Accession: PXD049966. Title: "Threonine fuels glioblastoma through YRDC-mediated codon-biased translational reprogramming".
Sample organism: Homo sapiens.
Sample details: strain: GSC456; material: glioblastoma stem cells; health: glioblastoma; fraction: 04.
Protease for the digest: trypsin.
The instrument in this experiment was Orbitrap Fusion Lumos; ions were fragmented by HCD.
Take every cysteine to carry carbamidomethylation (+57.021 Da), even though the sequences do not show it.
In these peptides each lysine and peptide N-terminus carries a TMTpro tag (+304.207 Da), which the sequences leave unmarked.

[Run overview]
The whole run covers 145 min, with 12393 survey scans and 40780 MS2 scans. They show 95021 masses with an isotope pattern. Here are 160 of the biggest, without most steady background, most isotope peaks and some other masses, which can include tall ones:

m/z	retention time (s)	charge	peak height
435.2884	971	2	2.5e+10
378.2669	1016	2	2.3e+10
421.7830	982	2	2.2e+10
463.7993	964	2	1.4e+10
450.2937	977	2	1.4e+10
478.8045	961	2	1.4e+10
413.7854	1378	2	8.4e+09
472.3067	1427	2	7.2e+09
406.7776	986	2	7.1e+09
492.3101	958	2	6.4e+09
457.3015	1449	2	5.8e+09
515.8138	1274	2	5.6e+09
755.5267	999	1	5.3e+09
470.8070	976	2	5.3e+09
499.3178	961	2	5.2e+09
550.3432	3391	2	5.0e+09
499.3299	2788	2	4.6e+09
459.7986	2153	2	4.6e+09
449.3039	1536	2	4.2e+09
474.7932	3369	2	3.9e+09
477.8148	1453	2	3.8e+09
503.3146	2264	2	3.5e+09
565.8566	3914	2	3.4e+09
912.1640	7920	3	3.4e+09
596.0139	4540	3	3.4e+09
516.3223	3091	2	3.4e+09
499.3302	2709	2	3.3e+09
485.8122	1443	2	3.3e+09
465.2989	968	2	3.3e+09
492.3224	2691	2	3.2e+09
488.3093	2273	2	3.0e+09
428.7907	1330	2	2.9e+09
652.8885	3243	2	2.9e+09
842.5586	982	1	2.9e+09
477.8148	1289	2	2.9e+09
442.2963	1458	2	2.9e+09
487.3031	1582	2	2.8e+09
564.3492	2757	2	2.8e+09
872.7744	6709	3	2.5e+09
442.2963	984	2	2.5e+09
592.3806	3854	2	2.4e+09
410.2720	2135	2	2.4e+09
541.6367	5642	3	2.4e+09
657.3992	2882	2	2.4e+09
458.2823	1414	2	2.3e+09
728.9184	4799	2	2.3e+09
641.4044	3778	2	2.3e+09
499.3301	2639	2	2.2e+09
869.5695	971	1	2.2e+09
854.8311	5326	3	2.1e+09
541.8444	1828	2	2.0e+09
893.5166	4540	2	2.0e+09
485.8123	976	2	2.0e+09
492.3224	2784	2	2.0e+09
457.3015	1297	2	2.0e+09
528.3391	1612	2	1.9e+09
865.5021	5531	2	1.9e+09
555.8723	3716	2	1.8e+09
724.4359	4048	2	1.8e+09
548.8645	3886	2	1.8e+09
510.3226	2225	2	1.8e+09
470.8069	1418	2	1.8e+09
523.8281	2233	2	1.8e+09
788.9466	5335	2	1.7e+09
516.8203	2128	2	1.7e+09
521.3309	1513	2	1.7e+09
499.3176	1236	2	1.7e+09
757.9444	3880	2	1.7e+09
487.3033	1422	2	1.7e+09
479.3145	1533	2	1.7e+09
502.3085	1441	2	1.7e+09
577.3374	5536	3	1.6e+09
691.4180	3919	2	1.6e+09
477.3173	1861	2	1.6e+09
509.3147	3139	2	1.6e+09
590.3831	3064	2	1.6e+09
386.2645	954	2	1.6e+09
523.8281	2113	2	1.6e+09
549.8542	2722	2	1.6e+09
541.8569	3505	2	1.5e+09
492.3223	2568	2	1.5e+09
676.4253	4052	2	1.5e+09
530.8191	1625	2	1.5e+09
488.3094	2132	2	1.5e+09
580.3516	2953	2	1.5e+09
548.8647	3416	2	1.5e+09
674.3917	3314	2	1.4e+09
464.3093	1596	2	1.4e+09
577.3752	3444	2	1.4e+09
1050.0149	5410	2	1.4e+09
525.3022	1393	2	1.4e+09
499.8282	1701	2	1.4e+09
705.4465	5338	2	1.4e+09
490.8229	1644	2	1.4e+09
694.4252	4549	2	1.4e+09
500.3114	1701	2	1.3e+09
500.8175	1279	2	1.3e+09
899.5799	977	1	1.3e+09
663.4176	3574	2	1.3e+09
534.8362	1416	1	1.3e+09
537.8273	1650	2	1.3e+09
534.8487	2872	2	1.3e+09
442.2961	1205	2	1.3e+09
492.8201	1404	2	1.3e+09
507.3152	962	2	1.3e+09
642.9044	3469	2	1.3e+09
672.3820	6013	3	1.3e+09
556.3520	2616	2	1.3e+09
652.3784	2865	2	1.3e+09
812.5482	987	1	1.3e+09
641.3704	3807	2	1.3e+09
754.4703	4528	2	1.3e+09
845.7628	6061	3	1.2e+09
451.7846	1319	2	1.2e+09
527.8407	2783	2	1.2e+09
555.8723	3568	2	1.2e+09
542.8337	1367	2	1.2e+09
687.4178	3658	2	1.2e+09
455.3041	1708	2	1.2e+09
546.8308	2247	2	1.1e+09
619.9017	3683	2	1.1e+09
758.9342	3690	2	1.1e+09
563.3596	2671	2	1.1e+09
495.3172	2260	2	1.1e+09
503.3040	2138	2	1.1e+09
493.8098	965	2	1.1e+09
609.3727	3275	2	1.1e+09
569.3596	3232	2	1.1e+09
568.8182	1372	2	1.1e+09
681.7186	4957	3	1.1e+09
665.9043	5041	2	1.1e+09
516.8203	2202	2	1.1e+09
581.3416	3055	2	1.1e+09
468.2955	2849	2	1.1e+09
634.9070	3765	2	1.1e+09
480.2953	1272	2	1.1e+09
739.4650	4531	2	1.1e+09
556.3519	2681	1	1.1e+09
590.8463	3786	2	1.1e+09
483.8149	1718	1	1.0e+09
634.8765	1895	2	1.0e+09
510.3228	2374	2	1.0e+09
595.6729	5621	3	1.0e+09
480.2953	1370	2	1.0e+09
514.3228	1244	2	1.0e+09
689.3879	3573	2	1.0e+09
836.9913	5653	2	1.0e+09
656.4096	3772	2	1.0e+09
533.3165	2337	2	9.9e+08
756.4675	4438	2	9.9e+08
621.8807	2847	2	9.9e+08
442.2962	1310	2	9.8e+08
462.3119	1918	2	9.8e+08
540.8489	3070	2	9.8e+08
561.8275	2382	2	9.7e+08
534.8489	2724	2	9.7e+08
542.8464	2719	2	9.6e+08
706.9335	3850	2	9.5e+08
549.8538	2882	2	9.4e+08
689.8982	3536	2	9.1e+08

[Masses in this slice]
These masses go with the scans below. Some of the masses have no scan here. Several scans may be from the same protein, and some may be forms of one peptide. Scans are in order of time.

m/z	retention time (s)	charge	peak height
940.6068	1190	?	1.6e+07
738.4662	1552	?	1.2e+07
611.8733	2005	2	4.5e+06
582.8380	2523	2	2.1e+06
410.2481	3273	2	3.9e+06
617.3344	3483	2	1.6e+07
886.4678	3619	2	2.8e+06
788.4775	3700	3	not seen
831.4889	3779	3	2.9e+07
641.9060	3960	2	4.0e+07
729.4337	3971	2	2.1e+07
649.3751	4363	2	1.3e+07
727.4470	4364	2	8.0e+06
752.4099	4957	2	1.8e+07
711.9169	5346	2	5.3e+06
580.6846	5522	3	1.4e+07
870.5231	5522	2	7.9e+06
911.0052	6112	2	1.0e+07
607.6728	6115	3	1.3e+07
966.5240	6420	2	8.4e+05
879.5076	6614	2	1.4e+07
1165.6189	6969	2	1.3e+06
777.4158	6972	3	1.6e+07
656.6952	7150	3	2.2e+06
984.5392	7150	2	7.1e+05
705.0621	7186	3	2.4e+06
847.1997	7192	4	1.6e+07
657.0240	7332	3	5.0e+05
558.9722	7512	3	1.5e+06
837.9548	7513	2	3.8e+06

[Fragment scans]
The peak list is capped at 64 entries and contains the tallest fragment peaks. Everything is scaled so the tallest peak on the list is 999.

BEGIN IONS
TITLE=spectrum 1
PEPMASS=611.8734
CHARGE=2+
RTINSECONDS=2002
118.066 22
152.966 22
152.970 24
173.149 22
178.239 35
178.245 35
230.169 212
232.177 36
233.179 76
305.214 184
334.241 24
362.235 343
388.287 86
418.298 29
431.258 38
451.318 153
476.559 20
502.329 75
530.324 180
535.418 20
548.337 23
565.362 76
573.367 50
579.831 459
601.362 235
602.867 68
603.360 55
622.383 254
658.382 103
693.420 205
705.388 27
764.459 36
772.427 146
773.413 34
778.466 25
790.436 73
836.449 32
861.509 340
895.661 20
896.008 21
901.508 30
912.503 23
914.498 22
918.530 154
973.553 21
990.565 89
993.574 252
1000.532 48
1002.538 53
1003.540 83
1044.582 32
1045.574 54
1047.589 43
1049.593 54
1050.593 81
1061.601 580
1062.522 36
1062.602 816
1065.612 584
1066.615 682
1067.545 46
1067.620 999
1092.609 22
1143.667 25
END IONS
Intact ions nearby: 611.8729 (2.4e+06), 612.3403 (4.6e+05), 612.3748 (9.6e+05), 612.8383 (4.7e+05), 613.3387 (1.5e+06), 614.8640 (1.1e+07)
Possible identities:
1. GPAAGNK (99%)
Ion assignments: y1 at 451.32, y2 at 565.36, y3 at 622.38, y4 at 693.42, y5 at 764.46, y6 at 861.51, y6^2+ at 431.26, b1 at 362.24, b3 at 530.32, b4 at 601.36, b5 at 658.38, b6 at 772.43, y2-NH3 at 548.34, a1 at 334.24, a3 at 502.33, a4 at 573.37, precursor-H2O^2+ at 602.87, precursor-NH3^2+ at 603.36, tag ion at 305.21

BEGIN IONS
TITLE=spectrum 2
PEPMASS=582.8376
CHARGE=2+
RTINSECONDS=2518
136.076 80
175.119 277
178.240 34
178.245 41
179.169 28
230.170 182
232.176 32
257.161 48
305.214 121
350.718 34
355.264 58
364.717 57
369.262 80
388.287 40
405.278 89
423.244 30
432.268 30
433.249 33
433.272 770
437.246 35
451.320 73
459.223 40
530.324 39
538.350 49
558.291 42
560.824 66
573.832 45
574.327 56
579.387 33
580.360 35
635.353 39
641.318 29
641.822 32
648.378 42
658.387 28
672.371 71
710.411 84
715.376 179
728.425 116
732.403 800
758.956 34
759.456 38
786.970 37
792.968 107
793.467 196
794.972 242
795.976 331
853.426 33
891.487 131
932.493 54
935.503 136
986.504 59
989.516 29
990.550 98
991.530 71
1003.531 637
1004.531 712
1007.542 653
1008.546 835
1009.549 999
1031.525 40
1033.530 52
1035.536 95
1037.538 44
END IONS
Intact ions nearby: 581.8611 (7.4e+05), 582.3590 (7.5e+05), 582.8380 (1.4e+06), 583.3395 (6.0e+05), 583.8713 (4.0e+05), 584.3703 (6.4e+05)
Possible identities:
1. QPPTYVR (90%)
Ion assignments: y1 at 175.12, y3 at 437.25, y5 at 635.35, y6 at 732.40, b1 at 433.27, b2 at 530.32, b4 at 728.43, b5 at 891.49, b6 at 990.55, y2-NH3 at 257.16, y6-NH3 at 715.38, b4-H2O at 710.41, a1 at 405.28, precursor-H2O^2+ at 573.83, precursor-NH3^2+ at 574.33, internal-PPTY at 459.22, internal-PPTYV at 558.29, immonium Y at 136.08, tag ion at 305.21

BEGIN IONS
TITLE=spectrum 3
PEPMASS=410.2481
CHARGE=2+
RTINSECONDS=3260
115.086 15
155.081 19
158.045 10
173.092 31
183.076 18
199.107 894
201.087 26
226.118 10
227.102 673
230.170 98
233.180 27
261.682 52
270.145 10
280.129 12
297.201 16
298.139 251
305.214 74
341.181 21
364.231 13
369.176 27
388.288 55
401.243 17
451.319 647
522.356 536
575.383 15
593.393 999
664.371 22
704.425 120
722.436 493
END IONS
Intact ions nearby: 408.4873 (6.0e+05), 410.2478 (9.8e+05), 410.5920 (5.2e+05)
Possible identities: not identified

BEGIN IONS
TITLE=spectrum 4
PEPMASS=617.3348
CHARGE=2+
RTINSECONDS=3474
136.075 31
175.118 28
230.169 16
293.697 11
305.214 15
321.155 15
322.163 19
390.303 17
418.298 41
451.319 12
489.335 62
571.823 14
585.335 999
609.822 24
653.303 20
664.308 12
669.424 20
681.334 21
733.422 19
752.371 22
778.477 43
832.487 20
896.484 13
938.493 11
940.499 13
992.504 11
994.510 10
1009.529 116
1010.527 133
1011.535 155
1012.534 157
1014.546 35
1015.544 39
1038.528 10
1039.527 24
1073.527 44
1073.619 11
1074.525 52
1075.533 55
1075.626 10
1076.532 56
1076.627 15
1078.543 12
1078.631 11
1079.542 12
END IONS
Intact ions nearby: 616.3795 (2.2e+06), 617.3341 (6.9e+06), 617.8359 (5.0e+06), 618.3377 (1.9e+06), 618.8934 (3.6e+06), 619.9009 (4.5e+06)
Possible identities:
1. LAPM[Oxidation]YYR (80%)
Ion assignments: y1 at 175.12, b1 at 418.30, b2 at 489.34, b4 at 733.42, b5 at 896.48, y2-NH3 at 321.16, y5-CH4SO at 681.33, y6-CH4SO at 752.37, b4-CH4SO at 669.42, b5-CH4SO at 832.49, a1 at 390.30, precursor-CH4SO^2+ at 585.34, immonium Y at 136.08, tag ion at 305.21

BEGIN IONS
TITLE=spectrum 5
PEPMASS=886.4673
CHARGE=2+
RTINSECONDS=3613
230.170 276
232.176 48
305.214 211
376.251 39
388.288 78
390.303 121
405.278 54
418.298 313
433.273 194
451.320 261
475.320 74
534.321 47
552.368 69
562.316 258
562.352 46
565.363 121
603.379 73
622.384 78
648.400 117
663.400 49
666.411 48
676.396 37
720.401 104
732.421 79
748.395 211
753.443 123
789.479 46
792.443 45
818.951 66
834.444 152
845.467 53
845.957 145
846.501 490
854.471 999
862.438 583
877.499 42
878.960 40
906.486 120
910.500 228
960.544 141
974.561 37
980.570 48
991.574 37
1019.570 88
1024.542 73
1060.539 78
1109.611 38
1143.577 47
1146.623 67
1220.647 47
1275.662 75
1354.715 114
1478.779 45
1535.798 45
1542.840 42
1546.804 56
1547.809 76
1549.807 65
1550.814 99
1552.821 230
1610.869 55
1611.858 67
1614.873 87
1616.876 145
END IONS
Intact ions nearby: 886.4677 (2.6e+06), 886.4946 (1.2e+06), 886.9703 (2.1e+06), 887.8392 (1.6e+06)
Possible identities:
1. QEWNPTM[Oxidation]NK (99%)
Ion assignments: y1 at 451.32, y2 at 565.36, y5 at 910.50, y6 at 1024.54, b1 at 433.27, b2 at 562.32, b3 at 748.40, b4 at 862.44, b6 at 1060.54, y3-CH4SO at 648.40, y5-CH4SO at 846.50, y6-CH4SO at 960.54, y7-CH4SO at 1146.62, y8-CH4SO at 1275.66, b7-CH4SO at 1143.58, a1 at 405.28, a2 at 534.32, a3 at 720.40, a4 at 834.44, precursor-CH4SO^2+ at 854.47, tag ion at 305.21

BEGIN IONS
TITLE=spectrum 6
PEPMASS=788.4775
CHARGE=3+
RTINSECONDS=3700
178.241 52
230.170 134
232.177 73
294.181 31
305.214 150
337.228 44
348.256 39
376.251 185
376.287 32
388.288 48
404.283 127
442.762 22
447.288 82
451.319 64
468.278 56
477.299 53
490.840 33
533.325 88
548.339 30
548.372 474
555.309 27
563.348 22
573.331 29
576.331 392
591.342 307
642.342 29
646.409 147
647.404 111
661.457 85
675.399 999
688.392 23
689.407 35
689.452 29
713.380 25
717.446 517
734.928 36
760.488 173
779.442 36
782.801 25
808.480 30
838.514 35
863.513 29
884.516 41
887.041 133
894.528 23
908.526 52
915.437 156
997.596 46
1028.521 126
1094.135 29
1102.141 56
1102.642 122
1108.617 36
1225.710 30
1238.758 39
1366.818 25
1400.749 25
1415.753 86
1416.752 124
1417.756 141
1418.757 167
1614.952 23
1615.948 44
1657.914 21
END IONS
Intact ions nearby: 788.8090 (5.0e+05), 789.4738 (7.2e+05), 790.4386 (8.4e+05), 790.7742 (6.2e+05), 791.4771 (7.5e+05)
Possible identities:
1. ATNPPVIQEEKPK (99%)
Ion assignments: y1 at 451.32, y2 at 548.37, y3^2+ at 490.84, y5 at 1238.76, y6 at 1366.82, y9^2+ at 838.51, y10^2+ at 887.04, b1 at 376.25, b2 at 477.30, b3 at 591.34, b4 at 688.39, b6 at 884.52, b7 at 997.60, b11^2+ at 908.53, y6-NH3^2+ at 675.40, b3-H2O at 573.33, a1 at 348.26, a3 at 563.35, precursor-NH3^3+ at 782.80, internal-PPV at 294.18, tag ion at 305.21

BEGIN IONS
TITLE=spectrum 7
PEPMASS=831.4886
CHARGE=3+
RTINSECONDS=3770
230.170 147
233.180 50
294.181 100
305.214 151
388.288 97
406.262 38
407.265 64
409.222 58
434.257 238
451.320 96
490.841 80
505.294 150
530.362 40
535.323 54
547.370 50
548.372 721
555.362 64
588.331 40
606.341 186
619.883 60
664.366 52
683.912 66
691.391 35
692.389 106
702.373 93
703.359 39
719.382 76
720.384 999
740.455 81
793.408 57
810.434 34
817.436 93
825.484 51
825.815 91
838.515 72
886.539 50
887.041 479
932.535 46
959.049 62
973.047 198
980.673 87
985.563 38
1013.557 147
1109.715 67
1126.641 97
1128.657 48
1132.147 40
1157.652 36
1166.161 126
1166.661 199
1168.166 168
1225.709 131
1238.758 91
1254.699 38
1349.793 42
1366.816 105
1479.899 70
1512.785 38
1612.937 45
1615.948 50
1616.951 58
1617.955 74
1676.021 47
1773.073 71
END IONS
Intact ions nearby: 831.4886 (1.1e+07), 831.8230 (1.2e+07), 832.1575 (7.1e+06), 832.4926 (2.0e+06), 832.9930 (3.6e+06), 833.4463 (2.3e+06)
Against scan 6, this peptide measures about 129.03 Da heavier. Shared peaks include that scan's y1, y2, y3^2+, y5, y6, y9^2+ and y10^2+. Shifted by that mass: that scan's b1 to 505.29 (b2 here), b2 to 606.34 (b3 here), b3 to 720.38 (b4 here), b4 to 817.44 (b5 here), b6 to 1013.56 (b7 here).
Possible identities:
1. EATNPPVIQEEKPK (99%)
Ion assignments: y1 at 451.32, y2 at 548.37, y3 at 980.67, y3^2+ at 490.84, y4 at 1109.72, y4^2+ at 555.36, y5 at 1238.76, y5^2+ at 619.88, y6 at 1366.82, y6^2+ at 683.91, y7 at 1479.90, y7^2+ at 740.46, y9 at 1676.02, y9^2+ at 838.52, y10 at 1773.07, y10^2+ at 887.04, b1 at 434.26, b2 at 505.29, b3 at 606.34, b4 at 720.38, b5 at 817.44, b7 at 1013.56, b8 at 1126.64, b9 at 1254.70, b11 at 1512.79, b12^2+ at 973.05, y2-H2O at 530.36, y6-NH3 at 1349.79, b3-H2O at 588.33, b4-H2O at 702.37, b4-NH3 at 703.36, a1 at 406.26, a4 at 692.39, a7 at 985.56, precursor-H2O^3+ at 825.48, precursor-NH3^3+ at 825.82, internal-PPV at 294.18, internal-PPVI at 407.27, internal-PPVIQ at 535.32, internal-PPVIQE at 664.37, internal-EEK at 691.39, tag ion at 305.21

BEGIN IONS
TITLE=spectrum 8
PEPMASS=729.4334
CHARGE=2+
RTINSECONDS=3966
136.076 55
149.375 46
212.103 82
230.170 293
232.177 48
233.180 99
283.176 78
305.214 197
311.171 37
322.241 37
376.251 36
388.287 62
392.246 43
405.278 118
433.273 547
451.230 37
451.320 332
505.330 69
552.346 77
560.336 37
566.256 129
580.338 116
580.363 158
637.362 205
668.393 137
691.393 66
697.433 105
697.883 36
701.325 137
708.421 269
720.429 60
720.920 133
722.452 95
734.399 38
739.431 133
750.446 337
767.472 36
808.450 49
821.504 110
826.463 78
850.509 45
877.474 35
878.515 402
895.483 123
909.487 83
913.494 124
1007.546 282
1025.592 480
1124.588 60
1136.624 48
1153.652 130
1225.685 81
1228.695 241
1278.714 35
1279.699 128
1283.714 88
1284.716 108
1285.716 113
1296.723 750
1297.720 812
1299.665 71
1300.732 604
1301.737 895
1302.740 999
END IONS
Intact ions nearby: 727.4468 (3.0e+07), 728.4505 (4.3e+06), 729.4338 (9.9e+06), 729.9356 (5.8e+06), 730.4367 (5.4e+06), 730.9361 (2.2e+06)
Possible identities:
1. QFGLQEK (99%)
Ion assignments: y1 at 451.32, y2 at 580.36, y3 at 708.42, y4 at 821.50, y6 at 1025.59, b1 at 433.27, b2 at 580.34, b3 at 637.36, b4 at 750.45, b6 at 1007.55, y3-NH3 at 691.39, a1 at 405.28, a2 at 552.35, a4 at 722.45, precursor-H2O^2+ at 720.43, precursor-NH3^2+ at 720.92, tag ion at 305.21

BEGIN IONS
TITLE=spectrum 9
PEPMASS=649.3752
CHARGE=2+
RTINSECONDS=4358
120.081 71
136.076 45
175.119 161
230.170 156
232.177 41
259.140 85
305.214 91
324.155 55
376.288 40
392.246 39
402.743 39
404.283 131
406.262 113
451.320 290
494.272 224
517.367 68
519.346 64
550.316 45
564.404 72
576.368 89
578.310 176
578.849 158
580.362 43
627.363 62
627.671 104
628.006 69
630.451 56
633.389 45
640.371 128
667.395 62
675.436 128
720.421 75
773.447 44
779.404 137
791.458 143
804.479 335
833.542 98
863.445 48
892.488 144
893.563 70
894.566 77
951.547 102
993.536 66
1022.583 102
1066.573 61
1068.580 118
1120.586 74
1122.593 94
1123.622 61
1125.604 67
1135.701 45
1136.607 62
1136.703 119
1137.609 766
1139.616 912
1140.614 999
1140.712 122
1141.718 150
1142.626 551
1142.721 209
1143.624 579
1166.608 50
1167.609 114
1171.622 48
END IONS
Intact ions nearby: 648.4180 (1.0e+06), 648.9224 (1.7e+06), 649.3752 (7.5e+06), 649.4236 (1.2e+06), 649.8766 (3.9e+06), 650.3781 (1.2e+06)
Possible identities:
1. TIGVEFATR (99%)
Ion assignments: y1 at 175.12, y4 at 494.27, y7 at 779.40, y8 at 892.49, b1 at 406.26, b2 at 519.35, b3 at 576.37, b4 at 675.44, b5 at 804.48, b6 at 951.55, b7 at 1022.58, b8 at 1123.62, y2-NH3 at 259.14, precursor-H2O^2+ at 640.37, immonium F at 120.08, tag ion at 305.21

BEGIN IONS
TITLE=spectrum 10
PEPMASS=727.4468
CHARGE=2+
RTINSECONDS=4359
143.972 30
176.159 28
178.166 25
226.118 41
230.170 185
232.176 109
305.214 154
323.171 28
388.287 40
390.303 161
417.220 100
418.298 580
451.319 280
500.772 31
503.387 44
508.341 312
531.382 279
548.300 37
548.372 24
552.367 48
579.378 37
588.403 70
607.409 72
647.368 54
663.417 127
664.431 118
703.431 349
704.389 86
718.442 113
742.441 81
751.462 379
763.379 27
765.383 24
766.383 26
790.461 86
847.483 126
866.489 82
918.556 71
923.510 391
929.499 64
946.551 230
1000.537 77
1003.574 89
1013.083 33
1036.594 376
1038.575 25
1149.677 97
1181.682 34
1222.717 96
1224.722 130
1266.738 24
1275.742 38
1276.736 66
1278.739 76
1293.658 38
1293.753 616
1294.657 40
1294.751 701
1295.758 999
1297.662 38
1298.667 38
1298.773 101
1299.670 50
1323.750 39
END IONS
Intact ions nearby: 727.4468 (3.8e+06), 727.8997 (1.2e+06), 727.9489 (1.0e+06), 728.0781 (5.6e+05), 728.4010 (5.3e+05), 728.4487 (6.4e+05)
Possible identities:
1. ILGDSGVGK (65%)
2. LIGDSGVGK (30%)
Ion assignments (best match): y1 at 451.32, y2 at 508.34, y3 at 607.41, y4 at 664.43, y5 at 751.46, y6 at 866.49, y7 at 923.51, y8 at 1036.59, b1 at 418.30, b2 at 531.38, b3 at 588.40, b4 at 703.43, b5 at 790.46, b6 at 847.48, b7 at 946.55, b8 at 1003.57, a1 at 390.30, a2 at 503.39, a7 at 918.56, precursor-H2O^2+ at 718.44, tag ion at 305.21

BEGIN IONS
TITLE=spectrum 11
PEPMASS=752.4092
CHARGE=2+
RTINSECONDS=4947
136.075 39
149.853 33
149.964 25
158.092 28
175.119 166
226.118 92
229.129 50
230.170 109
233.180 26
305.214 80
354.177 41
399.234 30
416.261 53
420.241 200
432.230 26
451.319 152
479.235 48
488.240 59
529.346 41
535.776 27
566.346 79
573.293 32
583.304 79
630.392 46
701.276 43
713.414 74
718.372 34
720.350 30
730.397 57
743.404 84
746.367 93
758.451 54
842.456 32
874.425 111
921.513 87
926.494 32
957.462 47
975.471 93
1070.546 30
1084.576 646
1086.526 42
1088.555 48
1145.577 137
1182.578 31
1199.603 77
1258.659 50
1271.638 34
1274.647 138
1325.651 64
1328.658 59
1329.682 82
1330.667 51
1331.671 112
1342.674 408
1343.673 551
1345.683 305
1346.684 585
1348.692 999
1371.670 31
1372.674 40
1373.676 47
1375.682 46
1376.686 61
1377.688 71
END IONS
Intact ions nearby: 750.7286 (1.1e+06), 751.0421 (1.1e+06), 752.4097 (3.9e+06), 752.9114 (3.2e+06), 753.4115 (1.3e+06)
Possible identities:
1. DYYQTLGLAR (99%)
Ion assignments: y1 at 175.12, y4 at 416.26, y5 at 529.35, y6 at 630.39, y7 at 758.45, y8 at 921.51, y9 at 1084.58, b1 at 420.24, b2 at 583.30, b3 at 746.37, b4 at 874.43, b5 at 975.47, b6 at 1088.56, b7 at 1145.58, b8 at 1258.66, y1-NH3 at 158.09, y2-NH3 at 229.13, y4-NH3 at 399.23, b5-H2O at 957.46, b6-H2O at 1070.55, a3 at 718.37, precursor-H2O^2+ at 743.40, immonium Y at 136.08, tag ion at 305.21

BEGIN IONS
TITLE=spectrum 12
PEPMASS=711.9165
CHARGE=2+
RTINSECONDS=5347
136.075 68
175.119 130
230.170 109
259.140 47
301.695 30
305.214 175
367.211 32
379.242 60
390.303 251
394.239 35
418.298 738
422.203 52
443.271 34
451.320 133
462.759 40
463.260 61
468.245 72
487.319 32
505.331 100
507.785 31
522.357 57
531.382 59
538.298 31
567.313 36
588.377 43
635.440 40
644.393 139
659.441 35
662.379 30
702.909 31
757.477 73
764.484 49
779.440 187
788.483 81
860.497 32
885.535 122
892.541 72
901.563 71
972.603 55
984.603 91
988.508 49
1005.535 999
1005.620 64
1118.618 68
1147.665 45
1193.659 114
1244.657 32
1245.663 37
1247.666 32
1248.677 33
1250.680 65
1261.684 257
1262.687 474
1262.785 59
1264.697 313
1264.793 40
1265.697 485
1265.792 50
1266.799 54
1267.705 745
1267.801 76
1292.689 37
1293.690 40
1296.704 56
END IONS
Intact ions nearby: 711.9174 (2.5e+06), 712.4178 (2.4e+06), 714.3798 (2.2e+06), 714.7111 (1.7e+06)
Possible identities:
1. LPELQVYTR (99%)
Ion assignments: y1 at 175.12, y4 at 538.30, y6 at 779.44, y8 at 1005.54, b1 at 418.30, b3 at 644.39, b4 at 757.48, b5 at 885.54, b6 at 984.60, b7 at 1147.67, y2-NH3 at 259.14, y3-NH3 at 422.20, y8-NH3 at 988.51, a1 at 390.30, precursor-H2O^2+ at 702.91, internal-PELQ at 468.25, internal-PELQV at 567.31, immonium Y at 136.08, tag ion at 305.21

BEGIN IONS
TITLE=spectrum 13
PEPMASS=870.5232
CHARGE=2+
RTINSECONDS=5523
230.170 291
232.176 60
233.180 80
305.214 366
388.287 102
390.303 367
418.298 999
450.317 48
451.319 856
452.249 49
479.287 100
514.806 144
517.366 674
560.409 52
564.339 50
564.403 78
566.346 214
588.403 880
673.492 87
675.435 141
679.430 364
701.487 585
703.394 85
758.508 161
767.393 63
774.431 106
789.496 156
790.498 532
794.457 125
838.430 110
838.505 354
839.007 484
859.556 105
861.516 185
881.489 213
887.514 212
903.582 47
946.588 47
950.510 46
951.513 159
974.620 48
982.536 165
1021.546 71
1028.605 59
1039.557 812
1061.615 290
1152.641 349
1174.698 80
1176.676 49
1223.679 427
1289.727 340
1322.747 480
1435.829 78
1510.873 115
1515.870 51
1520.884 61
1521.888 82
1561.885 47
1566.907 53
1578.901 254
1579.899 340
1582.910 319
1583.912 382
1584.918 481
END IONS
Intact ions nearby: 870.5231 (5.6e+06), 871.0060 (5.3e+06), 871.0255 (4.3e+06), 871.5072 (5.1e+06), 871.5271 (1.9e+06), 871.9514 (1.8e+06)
Possible identities:
1. IVAIGTSDLDK (99%)
Ion assignments: y1 at 451.32, y2 at 566.35, y3 at 679.43, y4 at 794.46, y5 at 881.49, y6 at 982.54, y7 at 1039.56, y8 at 1152.64, y9 at 1223.68, y10 at 1322.75, b1 at 418.30, b2 at 517.37, b3 at 588.40, b4 at 701.49, b5 at 758.51, b6 at 859.56, b7 at 946.59, b8 at 1061.62, b9 at 1174.70, b10 at 1289.73, y7-H2O at 1021.55, a1 at 390.30, a3 at 560.41, a4 at 673.49, precursor-H2O^2+ at 861.52, tag ion at 305.21

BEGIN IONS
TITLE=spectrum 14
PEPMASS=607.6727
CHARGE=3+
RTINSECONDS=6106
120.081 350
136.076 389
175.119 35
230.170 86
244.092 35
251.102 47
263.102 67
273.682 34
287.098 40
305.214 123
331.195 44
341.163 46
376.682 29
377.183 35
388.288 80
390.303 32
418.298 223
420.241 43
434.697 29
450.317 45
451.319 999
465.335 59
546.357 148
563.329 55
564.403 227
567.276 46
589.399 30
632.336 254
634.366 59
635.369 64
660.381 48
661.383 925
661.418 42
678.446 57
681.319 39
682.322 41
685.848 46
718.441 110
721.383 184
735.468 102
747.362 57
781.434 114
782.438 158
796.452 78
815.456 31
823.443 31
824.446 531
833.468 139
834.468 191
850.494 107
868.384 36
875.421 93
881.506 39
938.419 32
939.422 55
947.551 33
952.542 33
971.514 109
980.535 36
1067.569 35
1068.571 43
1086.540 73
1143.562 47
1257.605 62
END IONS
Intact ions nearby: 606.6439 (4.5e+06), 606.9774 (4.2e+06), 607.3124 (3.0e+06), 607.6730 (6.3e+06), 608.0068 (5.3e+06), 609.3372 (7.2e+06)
Possible identities:
1. LQDYFDGNLK (99%)
Ion assignments: y1 at 451.32, y2 at 564.40, y3 at 678.45, y4 at 735.47, y5 at 850.49, b1 at 418.30, b2 at 546.36, b3 at 661.38, b4 at 824.45, b5 at 971.51, b6 at 1086.54, b7 at 1143.56, b8 at 1257.61, y3-NH3 at 661.42, y4-NH3 at 718.44, y5-NH3 at 833.47, y6-NH3 at 980.54, a1 at 390.30, a4 at 796.45, internal-QD at 244.09, internal-FD at 263.10, internal-DGN at 287.10, immonium F at 120.08, immonium Y at 136.08, tag ion at 305.21

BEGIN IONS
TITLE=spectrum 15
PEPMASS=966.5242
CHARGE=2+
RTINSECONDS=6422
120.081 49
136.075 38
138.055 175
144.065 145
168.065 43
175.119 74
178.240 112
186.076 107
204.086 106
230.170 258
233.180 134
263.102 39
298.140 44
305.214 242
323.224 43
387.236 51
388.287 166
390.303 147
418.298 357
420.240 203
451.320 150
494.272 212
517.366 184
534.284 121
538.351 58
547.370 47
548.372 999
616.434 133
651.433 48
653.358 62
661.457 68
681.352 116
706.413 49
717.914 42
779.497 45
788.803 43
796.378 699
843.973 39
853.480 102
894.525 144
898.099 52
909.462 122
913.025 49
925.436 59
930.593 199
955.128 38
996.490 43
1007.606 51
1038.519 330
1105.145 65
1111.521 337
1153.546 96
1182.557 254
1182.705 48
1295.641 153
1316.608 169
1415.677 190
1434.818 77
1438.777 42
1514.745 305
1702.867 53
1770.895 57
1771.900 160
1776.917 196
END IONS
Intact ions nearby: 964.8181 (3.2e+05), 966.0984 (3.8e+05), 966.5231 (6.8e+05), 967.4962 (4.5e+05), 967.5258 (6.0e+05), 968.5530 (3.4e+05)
Possible identities:
1. IVVYDITNTDTFAR (99%)
Ion assignments: y1 at 175.12, y4 at 494.27, y8 at 925.44, y9 at 1038.52, y10 at 1153.55, y11 at 1316.61, y12 at 1415.68, y13 at 1514.75, b1 at 418.30, b2 at 517.37, b3 at 616.43, b4 at 779.50, b5 at 894.53, b6 at 1007.61, b10 at 1438.78, a1 at 390.30, immonium F at 120.08, immonium Y at 136.08, tag ion at 305.21

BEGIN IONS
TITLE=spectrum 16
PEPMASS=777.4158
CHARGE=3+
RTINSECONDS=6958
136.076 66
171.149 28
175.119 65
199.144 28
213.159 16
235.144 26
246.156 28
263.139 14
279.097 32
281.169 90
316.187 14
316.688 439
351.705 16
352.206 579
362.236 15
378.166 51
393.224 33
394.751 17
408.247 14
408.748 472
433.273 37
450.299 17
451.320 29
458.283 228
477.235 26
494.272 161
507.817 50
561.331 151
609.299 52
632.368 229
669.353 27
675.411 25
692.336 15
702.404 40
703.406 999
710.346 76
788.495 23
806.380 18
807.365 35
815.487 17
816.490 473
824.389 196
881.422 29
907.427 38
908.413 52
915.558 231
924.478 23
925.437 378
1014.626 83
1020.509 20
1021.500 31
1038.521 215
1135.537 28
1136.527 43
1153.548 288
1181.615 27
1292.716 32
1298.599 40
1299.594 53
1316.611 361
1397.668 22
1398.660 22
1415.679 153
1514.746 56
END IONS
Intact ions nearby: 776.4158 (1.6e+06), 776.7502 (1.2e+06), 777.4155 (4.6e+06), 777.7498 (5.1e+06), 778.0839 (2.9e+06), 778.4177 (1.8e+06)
Against scan 15, the neutral mass is about 398.19 Da heavier. Recurring here: that scan's y1, y4, y8, y9, y10, y11, y12 and y13. Shifted by that mass: that scan's b1 to 816.49 (b6 here), b2 to 915.56 (b7 here), b3 to 1014.63 (b8 here), b5 to 1292.72 (b10 here).
Possible identities:
1. GAQAAIVVYDITNTDTFAR (99%)
Ion assignments: y1 at 175.12, y2 at 246.16, y3 at 393.22, y4 at 494.27, y5 at 609.30, y6 at 710.35, y7 at 824.39, y8 at 925.44, y9 at 1038.52, y10 at 1153.55, y11 at 1316.61, y12 at 1415.68, y13 at 1514.75, b1 at 362.24, b2 at 433.27, b3 at 561.33, b4 at 632.37, b5 at 703.41, b6 at 816.49, b7 at 915.56, b8 at 1014.63, b10 at 1292.72, y6-H2O at 692.34, y7-H2O at 806.38, y7-NH3 at 807.37, y8-H2O at 907.43, y8-NH3 at 908.41, y9-H2O at 1020.51, y9-NH3 at 1021.50, y10-H2O at 1135.54, y10-NH3 at 1136.53, y11-H2O at 1298.60, y11-NH3 at 1299.59, y12-H2O at 1397.67, y12-NH3 at 1398.66, a5 at 675.41, a6 at 788.50, internal-VV-CO at 171.15, internal-VV at 199.14, internal-IV at 213.16, internal-VY-CO at 235.14, internal-VY at 263.14, internal-YD at 279.10, internal-VYD at 378.17, internal-VVYD at 477.24, immonium Y at 136.08

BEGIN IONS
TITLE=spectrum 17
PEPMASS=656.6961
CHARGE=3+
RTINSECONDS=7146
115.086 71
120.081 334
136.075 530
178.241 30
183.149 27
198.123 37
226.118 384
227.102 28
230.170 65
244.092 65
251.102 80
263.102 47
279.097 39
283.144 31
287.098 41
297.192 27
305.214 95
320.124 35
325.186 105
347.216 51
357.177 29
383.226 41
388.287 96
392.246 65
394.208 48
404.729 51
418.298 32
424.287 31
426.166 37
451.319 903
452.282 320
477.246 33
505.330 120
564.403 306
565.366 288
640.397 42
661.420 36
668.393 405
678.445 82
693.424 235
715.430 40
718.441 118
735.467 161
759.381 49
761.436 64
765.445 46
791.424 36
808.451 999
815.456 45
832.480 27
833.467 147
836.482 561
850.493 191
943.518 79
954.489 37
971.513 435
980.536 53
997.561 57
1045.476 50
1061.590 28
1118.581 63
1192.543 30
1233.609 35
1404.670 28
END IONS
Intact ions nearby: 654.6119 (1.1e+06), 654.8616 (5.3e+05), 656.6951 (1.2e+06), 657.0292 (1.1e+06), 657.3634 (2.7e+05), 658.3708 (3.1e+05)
Relative to scan 14, this peptide measures about 147.07 Da heavier. Shared peaks include that scan's y1, y2, y3, y4 and y5. Moved by the same mass: that scan's b1 to 565.37 (b2 here), b2 to 693.42 (b3 here), b3 to 808.45 (b4 here), b4 to 971.51 (b5 here), b5 to 1118.58 (b6 here).
Possible identities:
1. FLQDYFDGNLK (99%)
Ion assignments: y1 at 451.32, y2 at 564.40, y3 at 678.45, y4 at 735.47, y5 at 850.49, y6 at 997.56, b1 at 452.28, b2 at 565.37, b3 at 693.42, b4 at 808.45, b5 at 971.51, b6 at 1118.58, b7 at 1233.61, b9 at 1404.67, y3-NH3 at 661.42, y4-NH3 at 718.44, y5-H2O at 832.48, y5-NH3 at 833.47, y6-NH3 at 980.54, b4-NH3 at 791.42, b5-NH3 at 954.49, a1 at 424.29, a5 at 943.52, internal-QD at 244.09, internal-DY-CO at 251.10, internal-FD at 263.10, internal-DY at 279.10, internal-DGN at 287.10, internal-FDG at 320.12, internal-LQD at 357.18, internal-DYF at 426.17, immonium F at 120.08, immonium Y at 136.08, tag ion at 305.21

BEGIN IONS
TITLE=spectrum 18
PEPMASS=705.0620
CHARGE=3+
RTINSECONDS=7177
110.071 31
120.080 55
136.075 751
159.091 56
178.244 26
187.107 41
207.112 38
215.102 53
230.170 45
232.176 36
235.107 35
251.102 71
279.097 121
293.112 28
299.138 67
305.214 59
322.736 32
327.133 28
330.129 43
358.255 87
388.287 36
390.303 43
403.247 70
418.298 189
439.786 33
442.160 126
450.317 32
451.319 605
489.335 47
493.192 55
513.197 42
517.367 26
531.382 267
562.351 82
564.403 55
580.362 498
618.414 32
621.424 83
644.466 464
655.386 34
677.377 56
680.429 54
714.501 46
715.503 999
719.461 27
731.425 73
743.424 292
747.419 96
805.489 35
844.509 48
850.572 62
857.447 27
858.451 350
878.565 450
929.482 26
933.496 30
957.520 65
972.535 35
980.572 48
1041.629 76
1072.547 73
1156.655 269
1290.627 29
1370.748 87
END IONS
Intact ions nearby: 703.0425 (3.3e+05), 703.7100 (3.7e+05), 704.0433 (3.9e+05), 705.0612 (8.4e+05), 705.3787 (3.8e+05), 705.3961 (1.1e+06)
Possible identities:
1. LLIAYYDVDYEK (99%)
Ion assignments: y1 at 451.32, y2 at 580.36, y3 at 743.42, y4 at 858.45, y5 at 957.52, y6 at 1072.55, b1 at 418.30, b2 at 531.38, b3 at 644.47, b4 at 715.50, b5 at 878.57, b6 at 1041.63, b7 at 1156.66, b9 at 1370.75, y2-H2O at 562.35, a1 at 390.30, a5 at 850.57, internal-DV-CO at 187.11, internal-AY-CO at 207.11, internal-DV at 215.10, internal-AY at 235.11, internal-YD-CO at 251.10, internal-YD at 279.10, internal-YE at 293.11, internal-YY-CO at 299.14, internal-YY at 327.13, internal-DVD at 330.13, internal-YYD at 442.16, internal-YDVD at 493.19, internal-AYYD at 513.20, immonium Y at 136.08, tag ion at 305.21

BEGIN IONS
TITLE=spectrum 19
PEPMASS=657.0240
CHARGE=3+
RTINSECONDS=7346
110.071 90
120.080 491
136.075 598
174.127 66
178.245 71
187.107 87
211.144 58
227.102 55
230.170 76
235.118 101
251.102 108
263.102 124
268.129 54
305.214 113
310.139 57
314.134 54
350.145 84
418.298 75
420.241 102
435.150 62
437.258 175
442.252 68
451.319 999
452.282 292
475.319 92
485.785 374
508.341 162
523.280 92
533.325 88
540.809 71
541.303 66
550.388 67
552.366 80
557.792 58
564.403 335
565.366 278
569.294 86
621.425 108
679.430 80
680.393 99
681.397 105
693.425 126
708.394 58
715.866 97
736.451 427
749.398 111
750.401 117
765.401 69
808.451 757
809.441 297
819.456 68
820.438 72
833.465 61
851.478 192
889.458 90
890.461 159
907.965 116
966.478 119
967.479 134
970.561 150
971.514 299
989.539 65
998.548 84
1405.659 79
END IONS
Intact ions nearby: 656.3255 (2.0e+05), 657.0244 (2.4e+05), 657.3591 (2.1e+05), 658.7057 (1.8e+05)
Relative to scan 17, the neutral mass is about 0.98 Da heavier. Shared peaks include that scan's b1, b2, b3, b4, b5, y1 and y2. Shifted by that mass: that scan's b9 to 1405.66, y3 to 679.43, y4 to 736.45, y5 to 851.48, y6 to 998.55.
Possible identities:
1. FLQDYFDGN[Deamidated]LK (99%)
Ion assignments: y1 at 451.32, y2 at 564.40, y3 at 679.43, y4 at 736.45, y5 at 851.48, y6 at 998.55, b1 at 452.28, b2 at 565.37, b3 at 693.43, b4 at 808.45, b5 at 971.51, b9 at 1405.66, y5-H2O at 833.47, internal-FD at 263.10, internal-FDGN[Deamidated] at 435.15, immonium F at 120.08, immonium Y at 136.08, tag ion at 305.21

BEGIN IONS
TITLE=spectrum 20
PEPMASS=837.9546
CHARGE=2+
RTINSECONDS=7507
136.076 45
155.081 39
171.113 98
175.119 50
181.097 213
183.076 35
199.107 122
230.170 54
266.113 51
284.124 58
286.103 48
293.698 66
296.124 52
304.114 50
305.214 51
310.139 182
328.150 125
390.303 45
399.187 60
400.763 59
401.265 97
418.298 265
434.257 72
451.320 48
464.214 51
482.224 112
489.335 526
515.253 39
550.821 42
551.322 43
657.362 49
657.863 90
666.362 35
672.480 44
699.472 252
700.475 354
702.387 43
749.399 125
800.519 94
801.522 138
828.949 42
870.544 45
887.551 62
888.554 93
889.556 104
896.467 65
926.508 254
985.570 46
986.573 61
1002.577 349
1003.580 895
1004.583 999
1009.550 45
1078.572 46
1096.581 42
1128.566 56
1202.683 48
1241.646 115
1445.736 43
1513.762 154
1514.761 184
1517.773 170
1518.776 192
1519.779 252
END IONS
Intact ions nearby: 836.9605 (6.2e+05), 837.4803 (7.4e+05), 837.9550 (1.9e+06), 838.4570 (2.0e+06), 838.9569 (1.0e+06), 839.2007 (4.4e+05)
Possible identities:
1. ELSDFISYLQR (90%)
Ion assignments: y1 at 175.12, y5 at 666.36, y7 at 926.51, y9 at 1128.57, y10 at 1241.65, b1 at 434.26, b4 at 749.40, b5 at 896.47, b6 at 1009.55, b7 at 1096.58, b7-H2O at 1078.57, precursor-H2O^2+ at 828.95, immonium Y at 136.08, tag ion at 305.21

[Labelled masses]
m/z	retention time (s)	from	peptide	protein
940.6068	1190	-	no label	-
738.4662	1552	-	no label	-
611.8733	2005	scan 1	GPAAGNK	RAB5C
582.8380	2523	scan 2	QPPTYVR	LMF2
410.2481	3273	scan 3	no label	-
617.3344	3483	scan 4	LAPM[Oxidation]YYR (uncertain)	RAB5C (or a close relative), if the peptide is right
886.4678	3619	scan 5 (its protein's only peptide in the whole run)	QEWNPTM[Oxidation]NK	BOD1 (rests on one peptide)
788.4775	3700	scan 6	ATNPPVIQEEKPK	PDIA3
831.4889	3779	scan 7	EATNPPVIQEEKPK	PDIA3
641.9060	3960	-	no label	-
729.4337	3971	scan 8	QFGLQEK	LMF2
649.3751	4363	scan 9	TIGVEFATR	RAB11B (or a close relative)
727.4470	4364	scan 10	ILGDSGVGK (I or L uncertain)	RAB11B (or a close relative)
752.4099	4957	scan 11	DYYQTLGLAR	DNAJB1
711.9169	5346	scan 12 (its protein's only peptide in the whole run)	LPELQVYTR	SURF2 (rests on one peptide)
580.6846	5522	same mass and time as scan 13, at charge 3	IVAIGTSDLDK	GCLM
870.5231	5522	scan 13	IVAIGTSDLDK	GCLM
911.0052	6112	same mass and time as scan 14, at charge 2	LQDYFDGNLK	PDIA3
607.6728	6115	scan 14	LQDYFDGNLK	PDIA3
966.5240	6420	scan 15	IVVYDITNTDTFAR	RAB5C
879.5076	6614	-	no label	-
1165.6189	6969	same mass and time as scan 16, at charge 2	GAQAAIVVYDITNTDTFAR	RAB5C
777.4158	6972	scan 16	GAQAAIVVYDITNTDTFAR	RAB5C
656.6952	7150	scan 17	FLQDYFDGNLK	PDIA3
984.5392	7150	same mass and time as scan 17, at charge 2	FLQDYFDGNLK	PDIA3
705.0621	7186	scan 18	LLIAYYDVDYEK	PDIA3
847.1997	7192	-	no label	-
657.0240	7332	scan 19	FLQDYFDGN[Deamidated]LK	PDIA3
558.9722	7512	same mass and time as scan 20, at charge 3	ELSDFISYLQR	PDIA3
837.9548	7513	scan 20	ELSDFISYLQR	PDIA3

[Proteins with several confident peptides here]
- Scans 1, 15 and 16: 3 peptides of Ras-related protein Rab-5C (RAB5C, P51148). These scans cover residues 12-18 and 93-111 of its 216 residues. Scan 4 may belong here too.
- Scans 2 and 8: 2 peptides of Lipase maturation factor 2 (LMF2, Q9BU23). These scans cover residues 552-558 and 601-607 of its 707 residues.
- Scans 6, 7, 14, 17, 18, 19 and 20: 6 peptides of Protein disulfide-isomerase A3 (PDIA3, P30101). These scans cover residues 260-271, 352-362 and 472-496 of its 505 residues.
- Scans 9 and 10: 2 peptides of Ras-related protein Rab-11B (RAB11B, Q15907). These scans cover residues 16-24 and 43-51 of its 218 residues. Each could also come from a close relative.